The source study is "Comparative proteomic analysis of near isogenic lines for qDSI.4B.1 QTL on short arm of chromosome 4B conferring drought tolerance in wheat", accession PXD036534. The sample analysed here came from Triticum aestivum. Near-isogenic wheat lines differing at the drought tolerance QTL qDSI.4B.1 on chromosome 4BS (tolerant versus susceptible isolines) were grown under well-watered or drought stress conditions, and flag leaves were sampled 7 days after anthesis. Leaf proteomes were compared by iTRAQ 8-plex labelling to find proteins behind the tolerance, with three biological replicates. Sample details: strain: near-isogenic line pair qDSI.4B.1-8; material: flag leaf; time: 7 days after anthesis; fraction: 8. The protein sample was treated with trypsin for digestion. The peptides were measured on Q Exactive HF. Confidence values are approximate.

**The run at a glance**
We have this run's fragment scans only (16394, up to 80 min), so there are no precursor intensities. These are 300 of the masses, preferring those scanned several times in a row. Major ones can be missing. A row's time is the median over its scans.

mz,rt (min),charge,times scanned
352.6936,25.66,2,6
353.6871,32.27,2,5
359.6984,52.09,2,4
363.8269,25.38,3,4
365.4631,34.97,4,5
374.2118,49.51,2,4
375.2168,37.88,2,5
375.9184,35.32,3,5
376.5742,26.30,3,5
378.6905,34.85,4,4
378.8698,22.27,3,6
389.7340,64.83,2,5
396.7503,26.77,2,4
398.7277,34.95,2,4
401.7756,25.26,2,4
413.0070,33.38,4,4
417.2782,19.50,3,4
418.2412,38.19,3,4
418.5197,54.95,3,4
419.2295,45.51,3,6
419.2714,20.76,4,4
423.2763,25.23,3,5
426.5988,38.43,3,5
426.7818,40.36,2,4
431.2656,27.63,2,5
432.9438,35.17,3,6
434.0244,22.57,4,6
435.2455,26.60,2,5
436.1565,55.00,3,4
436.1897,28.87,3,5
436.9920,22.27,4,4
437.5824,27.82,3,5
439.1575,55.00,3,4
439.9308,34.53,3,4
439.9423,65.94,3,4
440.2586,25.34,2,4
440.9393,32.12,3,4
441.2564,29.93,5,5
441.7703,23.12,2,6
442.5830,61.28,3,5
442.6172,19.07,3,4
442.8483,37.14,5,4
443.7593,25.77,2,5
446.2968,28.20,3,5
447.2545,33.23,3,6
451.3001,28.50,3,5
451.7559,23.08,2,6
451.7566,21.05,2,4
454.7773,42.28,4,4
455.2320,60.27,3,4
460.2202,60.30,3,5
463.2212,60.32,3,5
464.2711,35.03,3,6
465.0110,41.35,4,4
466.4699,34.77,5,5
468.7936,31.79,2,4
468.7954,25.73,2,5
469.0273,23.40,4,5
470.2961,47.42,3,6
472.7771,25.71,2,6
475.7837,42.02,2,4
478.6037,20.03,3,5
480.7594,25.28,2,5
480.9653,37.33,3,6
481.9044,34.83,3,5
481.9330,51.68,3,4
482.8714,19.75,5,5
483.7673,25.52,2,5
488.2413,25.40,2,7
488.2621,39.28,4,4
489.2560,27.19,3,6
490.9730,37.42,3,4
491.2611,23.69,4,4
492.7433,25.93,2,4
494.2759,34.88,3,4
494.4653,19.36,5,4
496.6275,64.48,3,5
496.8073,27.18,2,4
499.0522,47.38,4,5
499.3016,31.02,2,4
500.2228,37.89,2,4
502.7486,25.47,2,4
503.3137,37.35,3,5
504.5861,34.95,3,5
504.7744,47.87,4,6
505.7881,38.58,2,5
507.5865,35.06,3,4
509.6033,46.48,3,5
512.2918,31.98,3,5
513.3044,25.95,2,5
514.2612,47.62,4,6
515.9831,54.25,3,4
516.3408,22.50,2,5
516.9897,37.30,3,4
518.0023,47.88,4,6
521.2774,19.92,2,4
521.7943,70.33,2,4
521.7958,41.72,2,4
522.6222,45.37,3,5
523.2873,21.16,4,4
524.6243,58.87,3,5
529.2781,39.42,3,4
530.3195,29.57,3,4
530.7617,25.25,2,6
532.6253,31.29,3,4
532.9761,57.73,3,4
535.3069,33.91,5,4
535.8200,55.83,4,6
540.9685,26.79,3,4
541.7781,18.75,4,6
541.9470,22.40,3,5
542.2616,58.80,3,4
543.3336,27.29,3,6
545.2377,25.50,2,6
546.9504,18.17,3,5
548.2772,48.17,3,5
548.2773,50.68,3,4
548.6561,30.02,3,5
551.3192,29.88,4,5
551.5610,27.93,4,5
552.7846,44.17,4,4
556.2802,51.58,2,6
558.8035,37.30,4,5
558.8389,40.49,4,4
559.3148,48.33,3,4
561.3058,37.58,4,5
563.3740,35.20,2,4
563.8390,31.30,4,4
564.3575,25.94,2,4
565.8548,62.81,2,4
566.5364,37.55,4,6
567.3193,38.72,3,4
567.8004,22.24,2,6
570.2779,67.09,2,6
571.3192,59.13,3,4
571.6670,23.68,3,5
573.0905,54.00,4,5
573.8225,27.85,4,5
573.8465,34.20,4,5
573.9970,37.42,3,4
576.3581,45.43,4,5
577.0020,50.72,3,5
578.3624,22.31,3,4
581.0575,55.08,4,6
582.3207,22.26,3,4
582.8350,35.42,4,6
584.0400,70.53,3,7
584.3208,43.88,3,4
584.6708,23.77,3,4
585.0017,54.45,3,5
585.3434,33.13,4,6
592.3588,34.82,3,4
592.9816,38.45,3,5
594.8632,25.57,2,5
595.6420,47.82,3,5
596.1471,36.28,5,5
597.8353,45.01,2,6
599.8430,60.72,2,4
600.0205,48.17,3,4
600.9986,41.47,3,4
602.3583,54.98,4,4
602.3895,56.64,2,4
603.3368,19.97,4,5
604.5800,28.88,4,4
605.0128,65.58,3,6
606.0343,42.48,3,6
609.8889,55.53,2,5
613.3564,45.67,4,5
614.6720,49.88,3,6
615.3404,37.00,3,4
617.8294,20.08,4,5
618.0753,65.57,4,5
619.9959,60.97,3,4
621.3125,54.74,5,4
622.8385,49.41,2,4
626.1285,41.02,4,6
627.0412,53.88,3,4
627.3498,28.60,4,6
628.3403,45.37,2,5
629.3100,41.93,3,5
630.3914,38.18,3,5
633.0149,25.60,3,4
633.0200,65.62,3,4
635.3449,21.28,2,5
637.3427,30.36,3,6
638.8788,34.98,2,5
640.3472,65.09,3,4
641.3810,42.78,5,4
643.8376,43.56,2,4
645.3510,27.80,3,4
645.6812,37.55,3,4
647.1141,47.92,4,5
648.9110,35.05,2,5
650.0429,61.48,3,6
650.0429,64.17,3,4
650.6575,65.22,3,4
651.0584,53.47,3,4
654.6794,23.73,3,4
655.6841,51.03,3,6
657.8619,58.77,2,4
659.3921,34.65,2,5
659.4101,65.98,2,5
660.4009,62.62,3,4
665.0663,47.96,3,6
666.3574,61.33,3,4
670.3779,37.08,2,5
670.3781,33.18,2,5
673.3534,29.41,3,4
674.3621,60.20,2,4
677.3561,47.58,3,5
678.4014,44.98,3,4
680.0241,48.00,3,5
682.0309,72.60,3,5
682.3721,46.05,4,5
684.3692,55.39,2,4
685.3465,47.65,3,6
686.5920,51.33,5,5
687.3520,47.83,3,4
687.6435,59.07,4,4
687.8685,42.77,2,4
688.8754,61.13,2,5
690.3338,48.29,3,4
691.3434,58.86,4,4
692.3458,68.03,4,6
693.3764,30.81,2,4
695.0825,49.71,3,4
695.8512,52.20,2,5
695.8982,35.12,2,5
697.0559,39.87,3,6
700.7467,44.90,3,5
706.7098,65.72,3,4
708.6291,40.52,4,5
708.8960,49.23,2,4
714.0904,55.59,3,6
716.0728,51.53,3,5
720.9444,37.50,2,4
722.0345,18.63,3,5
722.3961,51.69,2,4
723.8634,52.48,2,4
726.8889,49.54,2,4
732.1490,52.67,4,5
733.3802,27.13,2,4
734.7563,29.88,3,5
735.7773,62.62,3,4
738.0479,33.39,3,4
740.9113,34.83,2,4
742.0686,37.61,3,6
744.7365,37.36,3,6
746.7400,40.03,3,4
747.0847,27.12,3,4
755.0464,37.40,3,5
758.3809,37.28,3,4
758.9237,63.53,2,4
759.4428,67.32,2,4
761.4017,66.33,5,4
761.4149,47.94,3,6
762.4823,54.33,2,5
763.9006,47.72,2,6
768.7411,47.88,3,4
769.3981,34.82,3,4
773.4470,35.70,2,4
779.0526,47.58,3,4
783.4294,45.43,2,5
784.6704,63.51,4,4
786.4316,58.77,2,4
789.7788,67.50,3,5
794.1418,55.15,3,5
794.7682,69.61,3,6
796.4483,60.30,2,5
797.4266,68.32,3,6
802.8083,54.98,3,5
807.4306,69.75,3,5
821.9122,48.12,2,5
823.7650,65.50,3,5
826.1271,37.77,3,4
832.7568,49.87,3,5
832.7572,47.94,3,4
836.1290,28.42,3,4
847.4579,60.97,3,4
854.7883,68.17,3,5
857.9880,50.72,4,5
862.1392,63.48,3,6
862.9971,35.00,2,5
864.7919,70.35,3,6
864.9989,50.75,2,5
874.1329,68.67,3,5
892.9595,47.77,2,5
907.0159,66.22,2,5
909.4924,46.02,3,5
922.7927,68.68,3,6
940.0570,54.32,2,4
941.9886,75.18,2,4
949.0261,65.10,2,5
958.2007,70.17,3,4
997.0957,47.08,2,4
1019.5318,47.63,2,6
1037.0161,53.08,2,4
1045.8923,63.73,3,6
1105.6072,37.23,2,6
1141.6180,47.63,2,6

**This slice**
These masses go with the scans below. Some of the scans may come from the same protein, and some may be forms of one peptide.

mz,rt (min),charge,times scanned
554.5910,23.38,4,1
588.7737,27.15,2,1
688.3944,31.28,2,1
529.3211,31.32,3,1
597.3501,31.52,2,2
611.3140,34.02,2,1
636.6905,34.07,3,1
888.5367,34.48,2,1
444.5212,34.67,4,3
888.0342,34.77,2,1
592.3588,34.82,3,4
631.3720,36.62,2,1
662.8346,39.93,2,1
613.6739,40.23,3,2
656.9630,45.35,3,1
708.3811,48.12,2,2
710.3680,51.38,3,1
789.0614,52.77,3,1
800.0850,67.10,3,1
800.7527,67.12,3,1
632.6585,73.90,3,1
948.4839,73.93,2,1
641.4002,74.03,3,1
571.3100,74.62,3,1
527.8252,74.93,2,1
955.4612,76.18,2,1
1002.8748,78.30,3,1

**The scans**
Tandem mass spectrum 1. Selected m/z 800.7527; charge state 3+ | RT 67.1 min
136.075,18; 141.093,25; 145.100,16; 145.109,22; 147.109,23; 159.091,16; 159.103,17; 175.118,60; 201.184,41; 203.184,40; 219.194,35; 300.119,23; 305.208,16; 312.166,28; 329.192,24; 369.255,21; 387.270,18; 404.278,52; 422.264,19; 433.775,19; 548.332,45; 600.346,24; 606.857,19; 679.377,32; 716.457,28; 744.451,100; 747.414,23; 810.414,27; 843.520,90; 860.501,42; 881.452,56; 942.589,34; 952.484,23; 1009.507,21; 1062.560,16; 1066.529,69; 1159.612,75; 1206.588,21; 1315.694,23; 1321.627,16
Peptide matches:
1) (itraq8)-VSGPVVVADGM(ox)GGAAMYELVR at M+2 (99%)
Explained peaks:
immonium Y	136.075
y1	175.118
tag ion	305.208
y3	387.270
b1	404.278
b3	548.332
y5	679.377
a5	716.457
b5	744.451
y6	810.414
b6	843.520
y7	881.452
b7	942.589
y8	952.484
y9	1009.507
y10	1066.529
y12-64	1206.588

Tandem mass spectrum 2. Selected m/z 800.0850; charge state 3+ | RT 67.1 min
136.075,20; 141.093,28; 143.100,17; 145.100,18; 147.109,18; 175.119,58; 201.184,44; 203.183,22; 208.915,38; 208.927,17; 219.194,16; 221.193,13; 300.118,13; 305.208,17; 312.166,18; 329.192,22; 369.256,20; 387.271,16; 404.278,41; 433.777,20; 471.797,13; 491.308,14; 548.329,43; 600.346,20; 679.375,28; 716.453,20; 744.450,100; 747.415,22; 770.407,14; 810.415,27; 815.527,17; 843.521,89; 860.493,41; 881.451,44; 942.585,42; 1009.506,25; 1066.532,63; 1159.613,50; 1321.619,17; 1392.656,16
Peptide matches:
1) (itraq8)-VSGPVVVADGM(ox)GGAAMYELVR (99%)
Explained peaks:
immonium Y	136.075
y1	175.119
y3-18	369.256
y3	387.271
b1	404.278
b2	491.308
b3	548.329
y5	679.375
a5	716.453
b5	744.450
y6	810.415
a6	815.527
b6	843.521
y7	881.451
b7	942.585
y9	1009.506
y10	1066.532
y13-64	1321.619
y14-64	1392.656

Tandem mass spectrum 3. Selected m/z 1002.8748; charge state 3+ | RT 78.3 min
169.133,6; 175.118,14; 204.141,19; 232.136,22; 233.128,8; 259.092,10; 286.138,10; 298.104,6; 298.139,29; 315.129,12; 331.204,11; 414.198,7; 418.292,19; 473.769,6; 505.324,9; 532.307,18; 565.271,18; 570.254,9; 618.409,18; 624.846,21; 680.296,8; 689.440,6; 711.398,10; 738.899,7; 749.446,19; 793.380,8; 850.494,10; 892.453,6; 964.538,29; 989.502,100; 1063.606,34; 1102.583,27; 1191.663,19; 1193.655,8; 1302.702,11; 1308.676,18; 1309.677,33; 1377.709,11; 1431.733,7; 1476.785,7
Peptide matches:
1) (itraq8)-LSLMTNVQGEVVESLLPVLDNFER (99%)
Explained peaks:
y1	175.118
GEV internal	286.138
QGE internal	315.129
VQGE internal	414.198
b1	418.292
b2	505.324
y4	565.271
b3	618.409
y5	680.296
b4	749.446
y6	793.380
b5	850.494
y7	892.453
b6	964.538
y8	989.502
b7	1063.606
y9	1102.583
b8	1191.663
y11	1302.702
b10	1377.709
y12	1431.733
b11	1476.785

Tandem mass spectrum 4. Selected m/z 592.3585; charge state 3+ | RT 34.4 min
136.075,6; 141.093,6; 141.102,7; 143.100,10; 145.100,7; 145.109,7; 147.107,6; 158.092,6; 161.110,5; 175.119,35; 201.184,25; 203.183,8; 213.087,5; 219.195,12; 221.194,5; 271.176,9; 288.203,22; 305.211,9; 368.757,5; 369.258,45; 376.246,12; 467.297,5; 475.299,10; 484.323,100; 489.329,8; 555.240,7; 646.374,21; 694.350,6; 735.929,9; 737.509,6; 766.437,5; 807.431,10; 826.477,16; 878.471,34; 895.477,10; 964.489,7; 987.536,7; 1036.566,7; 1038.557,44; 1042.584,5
Peptide matches:
1) (itraq8)-K(itraq8)PDLNDPVLR (99%)
Explained peaks:
y1-17	158.092
y1	175.119
PD internal	213.087
y2-17	271.176
y2	288.203
tag ion	305.211
b1^2	369.258
y4-17	467.297
b3^2	475.299
y4	484.323
PDLND internal	555.240
b6^2	646.374
b8-17^2	735.929
b1	737.509
y7	826.477
y9	1038.557
Probably co-isolated: (itraq8)-ALYNEIR (2+, m/z 591.84): b2 489.329, y5 694.350, b4 766.437, y6 807.431, b5 895.477

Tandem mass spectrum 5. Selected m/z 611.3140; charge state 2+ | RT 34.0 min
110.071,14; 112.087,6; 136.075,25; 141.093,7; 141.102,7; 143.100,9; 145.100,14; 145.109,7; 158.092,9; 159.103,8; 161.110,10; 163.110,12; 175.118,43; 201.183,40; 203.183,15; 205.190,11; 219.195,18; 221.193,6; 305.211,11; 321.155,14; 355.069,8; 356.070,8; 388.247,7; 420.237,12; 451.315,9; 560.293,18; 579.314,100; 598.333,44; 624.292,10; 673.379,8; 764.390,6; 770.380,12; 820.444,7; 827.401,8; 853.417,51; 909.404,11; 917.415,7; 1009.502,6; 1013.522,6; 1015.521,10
Peptide matches:
1) (itraq8)-M(ox)GDLFYR (95%)
Explained peaks:
immonium R-17	112.087
immonium Y	136.075
y1-17	158.092
y1	175.118
tag ion	305.211
y2-17	321.155
precursor-64^2	579.314
y4	598.333
b3	624.292
b4-64	673.379
y6	770.380

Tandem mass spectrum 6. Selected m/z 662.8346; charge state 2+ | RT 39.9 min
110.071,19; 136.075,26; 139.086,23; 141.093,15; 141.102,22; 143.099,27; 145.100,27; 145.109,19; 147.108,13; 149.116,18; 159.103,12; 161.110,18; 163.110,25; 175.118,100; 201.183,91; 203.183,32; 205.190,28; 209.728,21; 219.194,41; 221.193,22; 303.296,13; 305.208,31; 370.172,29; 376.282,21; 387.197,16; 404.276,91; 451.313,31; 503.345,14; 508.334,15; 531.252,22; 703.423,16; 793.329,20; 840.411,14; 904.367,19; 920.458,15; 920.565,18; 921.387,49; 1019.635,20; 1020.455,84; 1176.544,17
Peptide matches:
1) (itraq8)-VQC(mmts)LGSPDR (99%)
Explained peaks:
y1	175.118
y3-17	370.172
a1	376.282
y3	387.197
b1	404.276
y5	531.252
y7	793.329
y8-17	904.367
b6-18	920.458
y8	921.387

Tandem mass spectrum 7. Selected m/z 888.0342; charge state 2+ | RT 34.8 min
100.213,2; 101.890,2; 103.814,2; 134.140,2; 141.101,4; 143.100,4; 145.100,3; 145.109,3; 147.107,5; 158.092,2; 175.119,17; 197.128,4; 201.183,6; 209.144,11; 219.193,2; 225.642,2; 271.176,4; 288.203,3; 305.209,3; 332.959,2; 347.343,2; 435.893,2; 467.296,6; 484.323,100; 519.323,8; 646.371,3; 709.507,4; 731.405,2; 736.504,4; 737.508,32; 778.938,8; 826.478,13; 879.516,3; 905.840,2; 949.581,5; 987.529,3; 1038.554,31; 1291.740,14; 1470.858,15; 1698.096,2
The same neutral mass as scan 4, at another charge and at about the same time. The peaks in common include that scan's b1, b6^2, y1, y2, y4, y7 and y9.
Peptide matches:
1) (itraq8)-K(itraq8)PDLNDPVLR (99%)
Explained peaks:
y1-17	158.092
y1	175.119
PV internal	197.128
y2-17	271.176
y2	288.203
tag ion	305.209
y4-17	467.296
y4	484.323
b6^2	646.371
a1	709.507
b1	737.508
y7	826.478
precursor-17^2	879.516
b3	949.581
y9	1038.554
b6	1291.740

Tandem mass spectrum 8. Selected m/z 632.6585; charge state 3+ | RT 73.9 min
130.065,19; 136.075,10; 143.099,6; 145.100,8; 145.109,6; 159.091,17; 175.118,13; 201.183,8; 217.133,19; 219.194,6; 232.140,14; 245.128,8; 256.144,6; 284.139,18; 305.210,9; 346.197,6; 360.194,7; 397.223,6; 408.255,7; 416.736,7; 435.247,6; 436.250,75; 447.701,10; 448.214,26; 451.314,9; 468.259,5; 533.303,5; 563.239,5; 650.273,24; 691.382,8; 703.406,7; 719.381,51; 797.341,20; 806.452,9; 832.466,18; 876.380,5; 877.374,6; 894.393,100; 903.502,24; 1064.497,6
Peptide matches:
1) (itraq8)-MPWLAVPFSDSEGR (99%)
Explained peaks:
immonium W	159.091
y1	175.118
PF-28 internal	217.133
y2	232.140
PF internal	245.128
PW-28 internal	256.144
PW internal	284.139
tag ion	305.210
PWL internal	397.223
a1	408.255
b1	436.250
y8^2	447.701
y4	448.214
PWLA internal	468.259
b2	533.303
y5	563.239
y6	650.273
a3	691.382
b3	719.381
y7	797.341
b4	832.466
y8-18	876.380
y8-17	877.374
y8	894.393
b5	903.502
y10	1064.497

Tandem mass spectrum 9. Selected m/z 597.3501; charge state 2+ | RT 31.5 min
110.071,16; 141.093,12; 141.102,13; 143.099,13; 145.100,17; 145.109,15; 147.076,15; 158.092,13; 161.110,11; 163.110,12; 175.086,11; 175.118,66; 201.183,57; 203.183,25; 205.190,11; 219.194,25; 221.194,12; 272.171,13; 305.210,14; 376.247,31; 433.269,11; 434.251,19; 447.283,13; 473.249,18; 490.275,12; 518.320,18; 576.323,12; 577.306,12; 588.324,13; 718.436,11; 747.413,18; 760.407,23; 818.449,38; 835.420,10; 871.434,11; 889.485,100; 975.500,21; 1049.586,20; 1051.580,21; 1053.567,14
Peptide matches:
1) (itraq8)-AAAVSPAFR (99%)
Explained peaks:
y1-17	158.092
y1	175.118
tag ion	305.210
b1	376.247
b2	447.283
y4-17	473.249
y4	490.275
b3	518.320
y5	577.306
y7	747.413
y8	818.449

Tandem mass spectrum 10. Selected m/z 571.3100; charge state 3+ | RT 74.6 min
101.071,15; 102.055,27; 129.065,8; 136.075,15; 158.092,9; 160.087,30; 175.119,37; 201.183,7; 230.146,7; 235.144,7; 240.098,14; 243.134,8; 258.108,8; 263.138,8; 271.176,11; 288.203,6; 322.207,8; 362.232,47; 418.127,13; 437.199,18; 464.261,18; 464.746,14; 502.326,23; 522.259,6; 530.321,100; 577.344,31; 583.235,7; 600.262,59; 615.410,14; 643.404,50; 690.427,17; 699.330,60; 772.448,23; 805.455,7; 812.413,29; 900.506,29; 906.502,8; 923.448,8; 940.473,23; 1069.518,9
Peptide matches:
1) (itraq8)-GPALEQLVYC(mmts)IR (99%)
Explained peaks:
immonium Q	101.071
immonium E	102.055
immonium Y	136.075
y1-17	158.092
y1	175.119
VY-28 internal	235.144
EQ-18 internal	240.098
LE internal	243.134
EQ internal	258.108
VY internal	263.138
y2-17	271.176
y2	288.203
b1	362.232
y3	437.199
a3	502.326
b3	530.321
y4-17	583.235
y4	600.262
a4	615.410
b4	643.404
y5	699.330
b5	772.448
y6	812.413
b6	900.506
y7-17	923.448
y7	940.473
y8	1069.518

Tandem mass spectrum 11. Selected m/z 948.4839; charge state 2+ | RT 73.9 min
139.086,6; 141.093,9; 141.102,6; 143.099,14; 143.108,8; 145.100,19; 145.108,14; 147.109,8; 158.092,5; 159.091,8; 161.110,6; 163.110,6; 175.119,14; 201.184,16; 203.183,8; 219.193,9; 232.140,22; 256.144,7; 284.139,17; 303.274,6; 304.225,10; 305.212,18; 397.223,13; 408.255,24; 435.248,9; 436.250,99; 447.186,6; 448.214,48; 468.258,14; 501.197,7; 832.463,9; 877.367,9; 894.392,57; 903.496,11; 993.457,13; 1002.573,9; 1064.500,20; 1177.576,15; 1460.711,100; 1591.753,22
The same neutral mass as scan 8, in a different charge state and at about the same time. The peaks in common include scan 8's b1, b4, b5, y1, y2, y4, y8 and y10.
Peptide matches:
1) (itraq8)-MPWLAVPFSDSEGR (99%)
Explained peaks:
y1-17	158.092
immonium W	159.091
y1	175.119
y2	232.140
PW-28 internal	256.144
PW internal	284.139
tag ion	305.212
PWL internal	397.223
a1	408.255
b1	436.250
PFSD internal	447.186
y4	448.214
PWLA internal	468.258
b4	832.463
y8-17	877.367
y8	894.392
b5	903.496
y9	993.457
b6	1002.573
y10	1064.500
y11	1177.576
y13	1460.711

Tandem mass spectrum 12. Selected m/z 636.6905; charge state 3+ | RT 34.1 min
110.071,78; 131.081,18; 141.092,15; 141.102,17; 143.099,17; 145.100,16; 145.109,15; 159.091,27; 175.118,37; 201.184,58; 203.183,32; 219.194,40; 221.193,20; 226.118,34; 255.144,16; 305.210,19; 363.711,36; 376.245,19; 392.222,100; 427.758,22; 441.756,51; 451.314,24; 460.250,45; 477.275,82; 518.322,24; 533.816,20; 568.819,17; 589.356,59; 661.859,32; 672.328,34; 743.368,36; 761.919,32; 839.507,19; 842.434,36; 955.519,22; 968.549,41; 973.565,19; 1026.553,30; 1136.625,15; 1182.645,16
Peptide matches:
1) (itraq8)-AAAAHGVALVAPDTSPR (99%)
Explained peaks:
immonium H	110.071
y1	175.118
y2-17	255.144
tag ion	305.210
b5^2	363.711
b1	376.245
b6^2	392.222
b7^2	441.756
y4	460.250
b8^2	477.275
b3	518.322
b9^2	533.816
b4	589.356
y6	672.328
y7	743.368
y8	842.434
y9	955.519
y10	1026.553
y12	1182.645

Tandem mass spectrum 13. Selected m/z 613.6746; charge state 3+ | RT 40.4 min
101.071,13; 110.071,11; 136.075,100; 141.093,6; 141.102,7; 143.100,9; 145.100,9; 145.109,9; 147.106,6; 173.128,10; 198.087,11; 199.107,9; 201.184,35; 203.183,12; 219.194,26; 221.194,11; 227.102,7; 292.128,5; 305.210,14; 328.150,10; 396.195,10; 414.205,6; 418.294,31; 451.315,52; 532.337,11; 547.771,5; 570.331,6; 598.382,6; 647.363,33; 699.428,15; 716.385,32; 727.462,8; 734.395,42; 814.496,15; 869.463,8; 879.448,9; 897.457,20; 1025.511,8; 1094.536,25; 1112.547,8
Peptide matches:
1) (itraq8)-INDSYQSIYK(itraq8) (99%)
Explained peaks:
immonium Q	101.071
immonium Y	136.075
YQ internal	292.128
tag ion	305.210
b1	418.294
y1	451.315
b2	532.337
b3	647.363
b4-18	716.385
y3	727.462
b4	734.395
y4	814.496
a5	869.463
b5-18	879.448
b5	897.457
b6	1025.511
b7-18	1094.536
b7	1112.547

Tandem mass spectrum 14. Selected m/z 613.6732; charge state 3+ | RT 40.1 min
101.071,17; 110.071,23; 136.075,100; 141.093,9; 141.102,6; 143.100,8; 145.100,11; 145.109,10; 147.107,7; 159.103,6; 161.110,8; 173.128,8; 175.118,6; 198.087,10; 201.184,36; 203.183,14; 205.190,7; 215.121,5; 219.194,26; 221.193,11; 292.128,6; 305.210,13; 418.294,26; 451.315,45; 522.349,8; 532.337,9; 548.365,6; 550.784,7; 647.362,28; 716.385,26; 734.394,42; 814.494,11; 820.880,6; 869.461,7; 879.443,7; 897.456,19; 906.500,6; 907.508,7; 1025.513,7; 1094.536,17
Same precursor as scan 13 and at about the same time. Recurring here: scan 13's b1, b2, b3, b4, b5, b6, y1 and y4.
Peptide matches:
1) (itraq8)-INDSYQSIYK(itraq8) (99%)
Explained peaks:
immonium Q	101.071
immonium Y	136.075
YQ internal	292.128
tag ion	305.210
b1	418.294
y1	451.315
b2	532.337
b3	647.362
b4-18	716.385
b4	734.394
y4	814.494
a5	869.461
b5-18	879.443
b5	897.456
b6	1025.513
b7-18	1094.536

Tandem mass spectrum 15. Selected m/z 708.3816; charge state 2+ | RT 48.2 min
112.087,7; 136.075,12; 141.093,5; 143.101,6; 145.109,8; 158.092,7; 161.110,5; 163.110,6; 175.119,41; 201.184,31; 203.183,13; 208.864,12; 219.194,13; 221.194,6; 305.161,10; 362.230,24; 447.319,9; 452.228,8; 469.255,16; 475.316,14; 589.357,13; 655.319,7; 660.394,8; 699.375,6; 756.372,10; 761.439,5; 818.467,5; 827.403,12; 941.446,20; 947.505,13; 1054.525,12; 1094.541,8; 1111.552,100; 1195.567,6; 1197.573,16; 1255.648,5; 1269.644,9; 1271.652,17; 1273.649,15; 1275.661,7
Peptide matches:
1) (itraq8)-GLNATGEFFR (99%)
Explained peaks:
immonium R-17	112.087
y1-17	158.092
y1	175.119
y2-17	305.161
b1	362.230
a2	447.319
y3-17	452.228
y3	469.255
b2	475.316
b3	589.357
y5	655.319
b4	660.394
precursor-18^2	699.375
y6	756.372
b5	761.439
b6	818.467
y7	827.403
y8	941.446
b7	947.505
y9	1054.525

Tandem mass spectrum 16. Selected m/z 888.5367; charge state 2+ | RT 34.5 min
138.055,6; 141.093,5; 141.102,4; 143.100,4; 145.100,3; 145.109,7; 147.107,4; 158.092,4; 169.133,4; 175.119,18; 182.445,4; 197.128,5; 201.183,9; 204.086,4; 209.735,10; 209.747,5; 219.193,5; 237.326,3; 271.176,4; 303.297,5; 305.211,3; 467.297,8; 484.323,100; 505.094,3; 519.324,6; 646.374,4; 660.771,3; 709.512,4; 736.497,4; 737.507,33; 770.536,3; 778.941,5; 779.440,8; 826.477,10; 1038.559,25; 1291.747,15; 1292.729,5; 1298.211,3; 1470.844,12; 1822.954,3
Peptide matches:
1) (itraq8)-K(itraq8)PDLNDPVLR at M+1 (65%)
2) something else (35%)
Explained peaks:
y1-17	158.092
PV-28 internal	169.133
y1	175.119
PV internal	197.128
y2-17	271.176
tag ion	305.211
y4-17	467.297
y4	484.323
b6^2	646.374
a1	709.512
b1	737.507
y7	826.477
y9	1038.559
b6	1291.747
b8-17	1470.844

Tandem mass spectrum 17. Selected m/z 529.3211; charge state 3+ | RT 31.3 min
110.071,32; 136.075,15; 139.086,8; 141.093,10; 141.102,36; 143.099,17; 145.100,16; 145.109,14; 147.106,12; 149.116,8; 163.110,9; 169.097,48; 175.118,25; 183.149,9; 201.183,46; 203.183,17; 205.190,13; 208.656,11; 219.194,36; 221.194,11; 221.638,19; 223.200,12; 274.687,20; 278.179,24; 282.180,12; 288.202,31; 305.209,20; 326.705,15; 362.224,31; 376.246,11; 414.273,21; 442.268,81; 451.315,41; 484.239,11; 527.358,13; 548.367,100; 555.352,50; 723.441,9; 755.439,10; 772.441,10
Peptide matches:
1) (itraq8)-HLPAISDPK(itraq8) (99%)
Explained peaks:
immonium H	110.071
PA-28 internal	141.102
PA internal	169.097
b1^2	221.638
y2^2	274.687
b2^2	278.179
LPA internal	282.180
tag ion	305.209
b3^2	326.705
b4^2	362.224
a1	414.273
b1	442.268
y1	451.315
PAISD internal	484.239
a2	527.358
y2	548.367
b2	555.352
b4	723.441

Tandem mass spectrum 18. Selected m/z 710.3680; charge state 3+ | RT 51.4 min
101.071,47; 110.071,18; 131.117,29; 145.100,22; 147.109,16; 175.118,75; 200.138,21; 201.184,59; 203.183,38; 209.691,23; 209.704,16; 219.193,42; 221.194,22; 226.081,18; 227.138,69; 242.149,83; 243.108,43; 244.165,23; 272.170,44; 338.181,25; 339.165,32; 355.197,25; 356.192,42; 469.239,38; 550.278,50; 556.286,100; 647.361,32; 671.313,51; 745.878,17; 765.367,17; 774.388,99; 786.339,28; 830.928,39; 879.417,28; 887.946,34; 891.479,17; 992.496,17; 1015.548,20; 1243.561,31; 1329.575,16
Peptide matches:
1) (ac)-ALQNIGASNK(itraq8)DDAFYR (99%)
Explained peaks:
immonium Q	101.071
y1	175.118
b2	227.138
LQ internal	242.149
QN internal	243.108
y2	338.181
b3	355.197
LQN internal	356.192
b4	469.239
y4	556.286
y5	671.313
y10^2	745.878
y11^2	774.388
y6	786.339
y12^2	830.928
y13^2	887.946

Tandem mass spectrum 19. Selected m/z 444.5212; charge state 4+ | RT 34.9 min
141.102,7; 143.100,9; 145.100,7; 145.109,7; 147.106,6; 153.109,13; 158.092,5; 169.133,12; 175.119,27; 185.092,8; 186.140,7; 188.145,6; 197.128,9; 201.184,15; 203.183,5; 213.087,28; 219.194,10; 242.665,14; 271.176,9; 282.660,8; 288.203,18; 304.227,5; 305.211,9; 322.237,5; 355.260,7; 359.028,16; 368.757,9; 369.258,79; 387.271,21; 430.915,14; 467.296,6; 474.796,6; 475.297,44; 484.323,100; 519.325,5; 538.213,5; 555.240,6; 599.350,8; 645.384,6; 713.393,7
The same neutral mass as scan 7, in a different charge state and at about the same time. The peaks in common include that scan's y1, y2 and y4.
Peptide matches:
1) (itraq8)-K(itraq8)PDLNDPVLR (99%)
Explained peaks:
y1-17	158.092
PV-28 internal	169.133
y1	175.119
PD-28 internal	185.092
PV internal	197.128
PD internal	213.087
y4^2	242.665
y2-17	271.176
y2	288.203
tag ion	305.211
b1^2	369.258
y3	387.271
y4-17	467.296
b3^2	475.297
y4	484.323
PDLND internal	555.240
y5	599.350
y6	713.393

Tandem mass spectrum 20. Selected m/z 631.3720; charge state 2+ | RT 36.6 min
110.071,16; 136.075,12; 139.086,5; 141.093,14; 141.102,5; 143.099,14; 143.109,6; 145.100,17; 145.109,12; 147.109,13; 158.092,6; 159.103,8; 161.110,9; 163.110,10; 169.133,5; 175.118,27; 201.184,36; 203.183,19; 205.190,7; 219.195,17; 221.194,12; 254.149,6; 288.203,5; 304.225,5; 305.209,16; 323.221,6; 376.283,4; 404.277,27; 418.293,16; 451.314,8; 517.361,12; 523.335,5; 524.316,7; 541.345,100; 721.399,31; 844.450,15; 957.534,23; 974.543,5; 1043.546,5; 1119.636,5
Peptide matches:
1) (itraq8)-LSTDPVGIR (98%)
Explained peaks:
y1-17	158.092
y1	175.118
PVG internal	254.149
y2	288.203
tag ion	305.209
b1	418.293
y5-17	524.316
y5	541.345
b4	721.399
y8	844.450
b7	974.543

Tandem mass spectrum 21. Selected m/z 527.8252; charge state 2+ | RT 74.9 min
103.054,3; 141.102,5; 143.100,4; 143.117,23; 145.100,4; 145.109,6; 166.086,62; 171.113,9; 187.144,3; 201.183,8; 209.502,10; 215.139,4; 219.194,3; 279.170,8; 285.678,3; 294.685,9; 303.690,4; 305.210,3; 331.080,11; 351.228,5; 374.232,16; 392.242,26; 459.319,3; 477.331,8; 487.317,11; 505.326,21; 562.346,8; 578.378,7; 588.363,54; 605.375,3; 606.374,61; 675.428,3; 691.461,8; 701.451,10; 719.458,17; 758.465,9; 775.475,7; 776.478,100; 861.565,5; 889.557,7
Peptide matches:
1) (itraq8)-SLTLGLF (90%)
2) (itraq8)-SITLGIF (5%)
Mass alone cannot separate the I and L versions.
Explained peaks, assuming the first:
LG-28 internal	143.117
y1	166.086
LG internal	171.113
LT-28 internal	187.144
LT internal	215.139
y2	279.170
tag ion	305.210
b1	392.242
a2	477.331
b2-18	487.317
b2	505.326
a3	578.378
b3-18	588.363
b3	606.374
a4	691.461
b4-18	701.451
b4	719.458
b5-18	758.465
b5	776.478
a6	861.565
b6	889.557

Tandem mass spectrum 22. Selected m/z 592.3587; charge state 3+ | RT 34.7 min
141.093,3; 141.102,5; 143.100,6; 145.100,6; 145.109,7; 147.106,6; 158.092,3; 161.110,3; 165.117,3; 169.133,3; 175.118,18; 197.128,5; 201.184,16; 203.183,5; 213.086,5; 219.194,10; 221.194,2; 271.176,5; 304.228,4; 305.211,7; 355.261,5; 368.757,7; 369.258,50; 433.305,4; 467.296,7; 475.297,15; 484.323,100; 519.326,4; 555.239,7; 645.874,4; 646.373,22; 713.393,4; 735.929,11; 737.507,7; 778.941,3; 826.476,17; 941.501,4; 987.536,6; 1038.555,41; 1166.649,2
Same neutral mass as scan 7, at another charge and at about the same time. The peaks in common include that scan's b1, b6^2, y1, y4, y7 and y9.
Peptide matches:
1) (itraq8)-K(itraq8)PDLNDPVLR (99%)
Explained peaks:
y1-17	158.092
PV-28 internal	169.133
y1	175.118
PV internal	197.128
PD internal	213.086
y2-17	271.176
tag ion	305.211
b1^2	369.258
y4-17	467.296
b3^2	475.297
y4	484.323
PDLND internal	555.239
b6^2	646.373
y6	713.393
b8-17^2	735.929
b1	737.507
y7	826.476
y8	941.501
y9	1038.555

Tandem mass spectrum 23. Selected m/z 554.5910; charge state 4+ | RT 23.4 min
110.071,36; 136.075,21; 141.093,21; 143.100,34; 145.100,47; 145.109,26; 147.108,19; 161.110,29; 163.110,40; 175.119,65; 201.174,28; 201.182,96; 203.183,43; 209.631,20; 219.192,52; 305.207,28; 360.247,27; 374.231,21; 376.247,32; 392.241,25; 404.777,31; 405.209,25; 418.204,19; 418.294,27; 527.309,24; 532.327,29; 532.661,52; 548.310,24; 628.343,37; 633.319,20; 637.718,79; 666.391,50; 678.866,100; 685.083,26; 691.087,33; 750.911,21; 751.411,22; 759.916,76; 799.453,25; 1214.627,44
Peptide matches:
1) (itraq8)-AK(itraq8)TQIK(itraq8)VETER (90%)
Explained peaks:
y1	175.119
b1	376.247
b2^2	404.777
y3	405.209
y5	633.319

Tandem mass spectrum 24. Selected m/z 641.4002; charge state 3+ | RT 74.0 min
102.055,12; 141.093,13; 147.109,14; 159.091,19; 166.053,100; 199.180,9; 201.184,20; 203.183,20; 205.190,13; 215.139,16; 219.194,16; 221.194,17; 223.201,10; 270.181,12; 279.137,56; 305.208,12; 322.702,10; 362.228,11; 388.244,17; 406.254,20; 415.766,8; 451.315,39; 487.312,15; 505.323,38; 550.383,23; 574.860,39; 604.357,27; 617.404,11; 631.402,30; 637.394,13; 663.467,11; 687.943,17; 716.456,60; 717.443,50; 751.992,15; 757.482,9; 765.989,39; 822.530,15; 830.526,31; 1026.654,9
Peptide matches:
1) (itraq8)-TVPNK(itraq8)LLGVLLM(ox) (99%)
Explained peaks:
y1-64	102.055
y1	166.053
y2-64	215.139
LGV internal	270.181
y2	279.137
tag ion	305.208
b1	406.254
b2-18	487.312
b2	505.323
b5^2	574.860
b6^2	631.402
b7^2	687.943
b8^2	716.456
b9-17^2	757.482
b9^2	765.989
b10^2	822.530

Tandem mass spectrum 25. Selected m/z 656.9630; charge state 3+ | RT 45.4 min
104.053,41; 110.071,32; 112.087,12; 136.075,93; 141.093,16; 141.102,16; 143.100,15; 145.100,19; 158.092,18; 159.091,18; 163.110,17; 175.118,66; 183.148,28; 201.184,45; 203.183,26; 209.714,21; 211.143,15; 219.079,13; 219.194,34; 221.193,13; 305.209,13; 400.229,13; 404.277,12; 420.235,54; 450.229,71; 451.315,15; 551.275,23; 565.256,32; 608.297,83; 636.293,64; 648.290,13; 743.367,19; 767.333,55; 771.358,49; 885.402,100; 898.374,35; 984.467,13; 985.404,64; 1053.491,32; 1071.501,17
Peptide matches:
1) (itraq8)-DMGYNVSMMADSTSR (99%)
Explained peaks:
immonium M	104.053
immonium R-17	112.087
immonium Y	136.075
y1-17	158.092
y1	175.118
SM internal	219.079
tag ion	305.209
b1	420.235
y4	450.229
b2	551.275
y5	565.256
b3	608.297
y6	636.293
a4	743.367
y7	767.333
b4	771.358
b5	885.402
y8	898.374
b6	984.467
y9	985.404
b7-18	1053.491
b7	1071.501

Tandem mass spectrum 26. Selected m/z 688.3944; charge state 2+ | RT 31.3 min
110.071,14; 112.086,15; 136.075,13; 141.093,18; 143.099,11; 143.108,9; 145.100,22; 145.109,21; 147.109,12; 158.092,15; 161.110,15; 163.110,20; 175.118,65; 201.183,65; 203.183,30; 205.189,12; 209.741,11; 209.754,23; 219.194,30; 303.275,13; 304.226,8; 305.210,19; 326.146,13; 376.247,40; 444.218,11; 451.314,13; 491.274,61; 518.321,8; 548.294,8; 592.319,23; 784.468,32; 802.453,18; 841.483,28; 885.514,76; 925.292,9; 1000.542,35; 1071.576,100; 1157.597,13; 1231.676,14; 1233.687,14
Peptide matches:
1) (itraq8)-ADTPLLTGQR (99%)
Explained peaks:
immonium R-17	112.086
y1-17	158.092
y1	175.118
tag ion	305.210
b1	376.247
y4-17	444.218
b2	491.274
b3	592.319
y7	784.468
b5	802.453
y8	885.514
y9	1000.542

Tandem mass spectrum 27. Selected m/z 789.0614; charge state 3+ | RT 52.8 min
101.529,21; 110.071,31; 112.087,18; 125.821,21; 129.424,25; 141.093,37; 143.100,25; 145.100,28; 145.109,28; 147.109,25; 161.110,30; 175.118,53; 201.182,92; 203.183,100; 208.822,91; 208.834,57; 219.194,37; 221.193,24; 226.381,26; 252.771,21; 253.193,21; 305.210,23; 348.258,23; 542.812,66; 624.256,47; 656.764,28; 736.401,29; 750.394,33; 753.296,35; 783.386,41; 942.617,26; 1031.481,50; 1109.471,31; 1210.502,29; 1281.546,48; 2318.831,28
Peptide matches:
1) (itraq8)-MK(itraq8)TDATNELESC(mmts)VNR (98%)
Explained peaks:
immonium R-17	112.087
y1	175.118
tag ion	305.210
b4^2	542.812
y5	624.256
b8^2	750.394
y6	753.296
precursor-17^3	783.386
y9	1109.471
y10	1210.502
y11	1281.546

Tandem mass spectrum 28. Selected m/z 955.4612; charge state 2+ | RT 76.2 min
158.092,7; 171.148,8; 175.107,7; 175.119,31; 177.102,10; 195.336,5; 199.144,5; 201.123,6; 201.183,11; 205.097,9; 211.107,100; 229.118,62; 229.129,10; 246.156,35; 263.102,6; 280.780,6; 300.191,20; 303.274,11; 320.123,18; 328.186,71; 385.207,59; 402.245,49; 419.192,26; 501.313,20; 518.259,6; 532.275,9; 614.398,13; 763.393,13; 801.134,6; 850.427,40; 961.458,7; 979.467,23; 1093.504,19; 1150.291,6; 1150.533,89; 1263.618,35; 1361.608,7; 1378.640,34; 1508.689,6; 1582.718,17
Peptide matches:
1) (ac)-SVVGFDLGNESC(mmts)IVGVAR (99%)
Explained peaks:
y1-17	158.092
VV-28 internal	171.148
y1	175.119
GF-28 internal	177.102
VV internal	199.144
a2	201.123
GF internal	205.097
b2-18	211.107
b2	229.118
y2-17	229.129
y2	246.156
FD internal	263.102
a3	300.191
GFD internal	320.123
b3	328.186
b4	385.207
y4	402.245
VGFD internal	419.192
y5	501.313
b5	532.275
y6	614.398
y7	763.393
y8	850.427
y9-18	961.458
y9	979.467
y10	1093.504
y11	1150.533
y12	1263.618
y13-17	1361.608
y13	1378.640
y15	1582.718

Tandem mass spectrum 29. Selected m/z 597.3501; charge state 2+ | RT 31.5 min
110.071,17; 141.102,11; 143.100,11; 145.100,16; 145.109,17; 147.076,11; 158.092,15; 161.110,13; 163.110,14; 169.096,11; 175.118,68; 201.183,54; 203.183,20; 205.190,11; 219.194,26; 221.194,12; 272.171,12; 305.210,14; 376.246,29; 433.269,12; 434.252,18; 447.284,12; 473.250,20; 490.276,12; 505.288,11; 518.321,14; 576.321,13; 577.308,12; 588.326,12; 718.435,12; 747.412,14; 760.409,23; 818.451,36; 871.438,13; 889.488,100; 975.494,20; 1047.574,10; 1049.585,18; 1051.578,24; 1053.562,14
The same precursor as scan 9 and at about the same time. Shared peaks include that scan's b1, b2, b3, y1, y4, y5, y7 and y8.
Peptide matches:
1) (itraq8)-AAAVSPAFR (99%)
Explained peaks:
y1-17	158.092
y1	175.118
tag ion	305.210
b1	376.246
b2	447.284
y4-17	473.250
y4	490.276
b3	518.321
y5	577.308
y7	747.412
y8	818.451

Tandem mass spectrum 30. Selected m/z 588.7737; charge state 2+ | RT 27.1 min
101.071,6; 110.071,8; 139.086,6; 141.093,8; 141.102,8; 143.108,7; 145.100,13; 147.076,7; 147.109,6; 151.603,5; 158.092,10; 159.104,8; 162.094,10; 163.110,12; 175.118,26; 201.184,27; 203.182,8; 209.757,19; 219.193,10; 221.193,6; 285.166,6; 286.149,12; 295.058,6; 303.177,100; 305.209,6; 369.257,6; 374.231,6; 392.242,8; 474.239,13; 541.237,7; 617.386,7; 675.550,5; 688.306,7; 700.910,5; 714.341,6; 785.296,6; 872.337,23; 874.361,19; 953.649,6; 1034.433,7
Peptide matches:
1) (itraq8)-SC(mmts)FADQR (75%)
2) something else (25%)
Explained peaks:
immonium Q	101.071
y1-17	158.092
y1	175.118
y2-18	285.166
y2-17	286.149
y2	303.177
tag ion	305.209
b1	392.242
b2	541.237
b3	688.306
y6	785.296
b5	874.361

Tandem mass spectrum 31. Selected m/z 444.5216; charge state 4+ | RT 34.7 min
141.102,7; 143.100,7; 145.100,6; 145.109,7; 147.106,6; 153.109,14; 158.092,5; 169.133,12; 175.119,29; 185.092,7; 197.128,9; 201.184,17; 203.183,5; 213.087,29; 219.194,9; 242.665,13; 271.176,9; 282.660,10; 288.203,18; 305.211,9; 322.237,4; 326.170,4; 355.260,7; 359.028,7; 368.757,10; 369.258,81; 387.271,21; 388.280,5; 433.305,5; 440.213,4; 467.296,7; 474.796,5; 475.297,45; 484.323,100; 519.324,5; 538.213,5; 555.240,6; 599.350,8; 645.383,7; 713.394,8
The same precursor as scan 19 and at about the same time. Recurring here: that scan's b3^2, y1, y2, y3, y4, y4^2, y5 and y6.
Peptide matches:
1) (itraq8)-K(itraq8)PDLNDPVLR (99%)
Explained peaks:
y1-17	158.092
PV-28 internal	169.133
y1	175.119
PD-28 internal	185.092
PV internal	197.128
PD internal	213.087
y4^2	242.665
y2-17	271.176
y2	288.203
tag ion	305.211
PDL internal	326.170
b1^2	369.258
y3	387.271
PDLN internal	440.213
y4-17	467.296
b3^2	475.297
y4	484.323
PDLND internal	555.240
y5	599.350
y6	713.394

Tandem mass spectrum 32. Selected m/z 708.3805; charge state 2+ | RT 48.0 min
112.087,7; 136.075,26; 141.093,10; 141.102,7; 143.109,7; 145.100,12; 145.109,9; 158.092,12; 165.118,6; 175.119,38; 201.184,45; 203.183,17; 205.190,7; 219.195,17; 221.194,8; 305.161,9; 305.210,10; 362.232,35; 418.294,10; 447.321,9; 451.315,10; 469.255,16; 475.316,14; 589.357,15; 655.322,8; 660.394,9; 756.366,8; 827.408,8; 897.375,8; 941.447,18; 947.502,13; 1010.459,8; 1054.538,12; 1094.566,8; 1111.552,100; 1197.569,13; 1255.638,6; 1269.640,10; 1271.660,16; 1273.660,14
Same precursor as scan 15 and at about the same time. Shared peaks include that scan's b7, y1, y3, y5, y6, y7, y8 and y9.
Peptide matches:
1) (itraq8)-GLNATGEFFR (99%)
Explained peaks:
immonium R-17	112.087
y1-17	158.092
y1	175.119
y2-17	305.161
tag ion	305.210
b1	362.232
a2	447.321
y3	469.255
b2	475.316
b3	589.357
y5	655.322
b4	660.394
y6	756.366
y7	827.408
y8	941.447
b7	947.502
y9	1054.538
b8	1094.566

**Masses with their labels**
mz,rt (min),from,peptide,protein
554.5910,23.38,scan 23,(itraq8)-AK(itraq8)TQIK(itraq8)VETER,GrpE protein homolog (A0A9R1IIQ7)
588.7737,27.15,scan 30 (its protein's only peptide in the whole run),(itraq8)-SC(mmts)FADQR (uncertain),"NBP35, if the peptide is right (rests on one peptide)"
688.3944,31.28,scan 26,(itraq8)-ADTPLLTGQR,V-type proton ATPase catalytic subunit A (A0A3B6SRR2)
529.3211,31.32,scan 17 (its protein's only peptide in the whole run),(itraq8)-HLPAISDPK(itraq8),"Succinate dehydrogenase subunit 5, mitochondrial (A0A9R1NA61) (rests on one peptide)"
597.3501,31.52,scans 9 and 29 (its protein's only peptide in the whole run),(itraq8)-AAAVSPAFR,F-box domain-containing protein (A0A3B6MIX7) (rests on one peptide)
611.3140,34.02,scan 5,(itraq8)-M(ox)GDLFYR,V-type proton ATPase catalytic subunit A (A0A3B6SRR2)
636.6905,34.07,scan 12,(itraq8)-AAAAHGVALVAPDTSPR,S-formylglutathione hydrolase (A0A9R1G3Y3)
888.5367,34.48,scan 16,(itraq8)-K(itraq8)PDLNDPVLR at M+1 (uncertain),"petD, if the peptide is right"
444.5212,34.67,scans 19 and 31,(itraq8)-K(itraq8)PDLNDPVLR,petD
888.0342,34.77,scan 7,(itraq8)-K(itraq8)PDLNDPVLR,petD
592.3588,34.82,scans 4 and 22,(itraq8)-K(itraq8)PDLNDPVLR,petD
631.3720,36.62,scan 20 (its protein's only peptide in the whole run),(itraq8)-LSTDPVGIR,Bacterial surface antigen (D15) domain-containing protein (A0A3B5ZZ24) (rests on one peptide)
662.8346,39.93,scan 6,(itraq8)-VQC(mmts)LGSPDR,V-type proton ATPase catalytic subunit A (A0A3B6SRR2)
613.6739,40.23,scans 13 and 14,(itraq8)-INDSYQSIYK(itraq8),GrpE protein homolog (A0A9R1IIQ7)
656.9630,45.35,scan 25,(itraq8)-DMGYNVSMMADSTSR,V-type proton ATPase catalytic subunit A (A0A3B6SRR2)
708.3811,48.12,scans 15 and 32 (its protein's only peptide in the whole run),(itraq8)-GLNATGEFFR,NADH dehydrogenase [ubiquinone] 1 beta subcomplex subunit 3-B (A0A3B6PJ84) (rests on one peptide)
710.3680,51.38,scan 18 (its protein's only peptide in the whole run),(ac)-ALQNIGASNK(itraq8)DDAFYR,Translation initiation factor eIF5 (A0A9R1LAF1) (rests on one peptide)
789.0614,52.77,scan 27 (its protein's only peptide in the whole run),(itraq8)-MK(itraq8)TDATNELESC(mmts)VNR,Protein FAM136A (A0A3B6PMU3) (rests on one peptide)
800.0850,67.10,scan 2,(itraq8)-VSGPVVVADGM(ox)GGAAMYELVR,V-type proton ATPase catalytic subunit A (A0A3B6SRR2)
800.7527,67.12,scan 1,(itraq8)-VSGPVVVADGM(ox)GGAAMYELVR at M+2,V-type proton ATPase catalytic subunit A (A0A3B6SRR2)
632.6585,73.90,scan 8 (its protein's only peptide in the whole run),(itraq8)-MPWLAVPFSDSEGR,NRX1-2BL (rests on one peptide)
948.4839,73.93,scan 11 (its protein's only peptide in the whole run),(itraq8)-MPWLAVPFSDSEGR,NRX1-2BL (rests on one peptide)
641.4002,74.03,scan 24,(itraq8)-TVPNK(itraq8)LLGVLLM(ox),petD
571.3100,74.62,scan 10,(itraq8)-GPALEQLVYC(mmts)IR,Heat shock 70 kDa protein 14 (A0A9R1DAZ2)
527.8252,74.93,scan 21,(itraq8)-SLTLGLF,petD
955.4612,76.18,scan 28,(ac)-SVVGFDLGNESC(mmts)IVGVAR,Heat shock 70 kDa protein 14 (A0A9R1DAZ2)
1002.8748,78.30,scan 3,(itraq8)-LSLMTNVQGEVVESLLPVLDNFER,GrpE protein homolog (A0A9R1IIQ7)

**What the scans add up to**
- Scans 1, 2, 5, 6, 25 and 26: 5 peptides of V-type proton ATPase catalytic subunit A (LOC780589, A0A3B6SRR2). These scans cover residues 82-102, 280-289, 397-411, 450-458 and 633-639 of its 678 residues.
- Scans 3, 13, 14 and 23: 3 peptides of GrpE protein homolog (CFC21_088379, A0A9R1IIQ7). These scans cover residues 176-210 and 214-223 of its 327 residues.
- Scans 4, 7, 19, 21, 22, 24 and 31: 3 peptides of Cytochrome b6-f complex subunit 4 (petD, P12119). These scans cover residues 6-15, 90-101 and 154-160 of its 160 residues. Scan 16 may belong here too.
- Scans 10 and 28: 2 peptides of Heat shock 70 kDa protein 14 (CFC21_006083, A0A9R1DAZ2). These scans cover residues 2-19 and 696-707 of its 842 residues.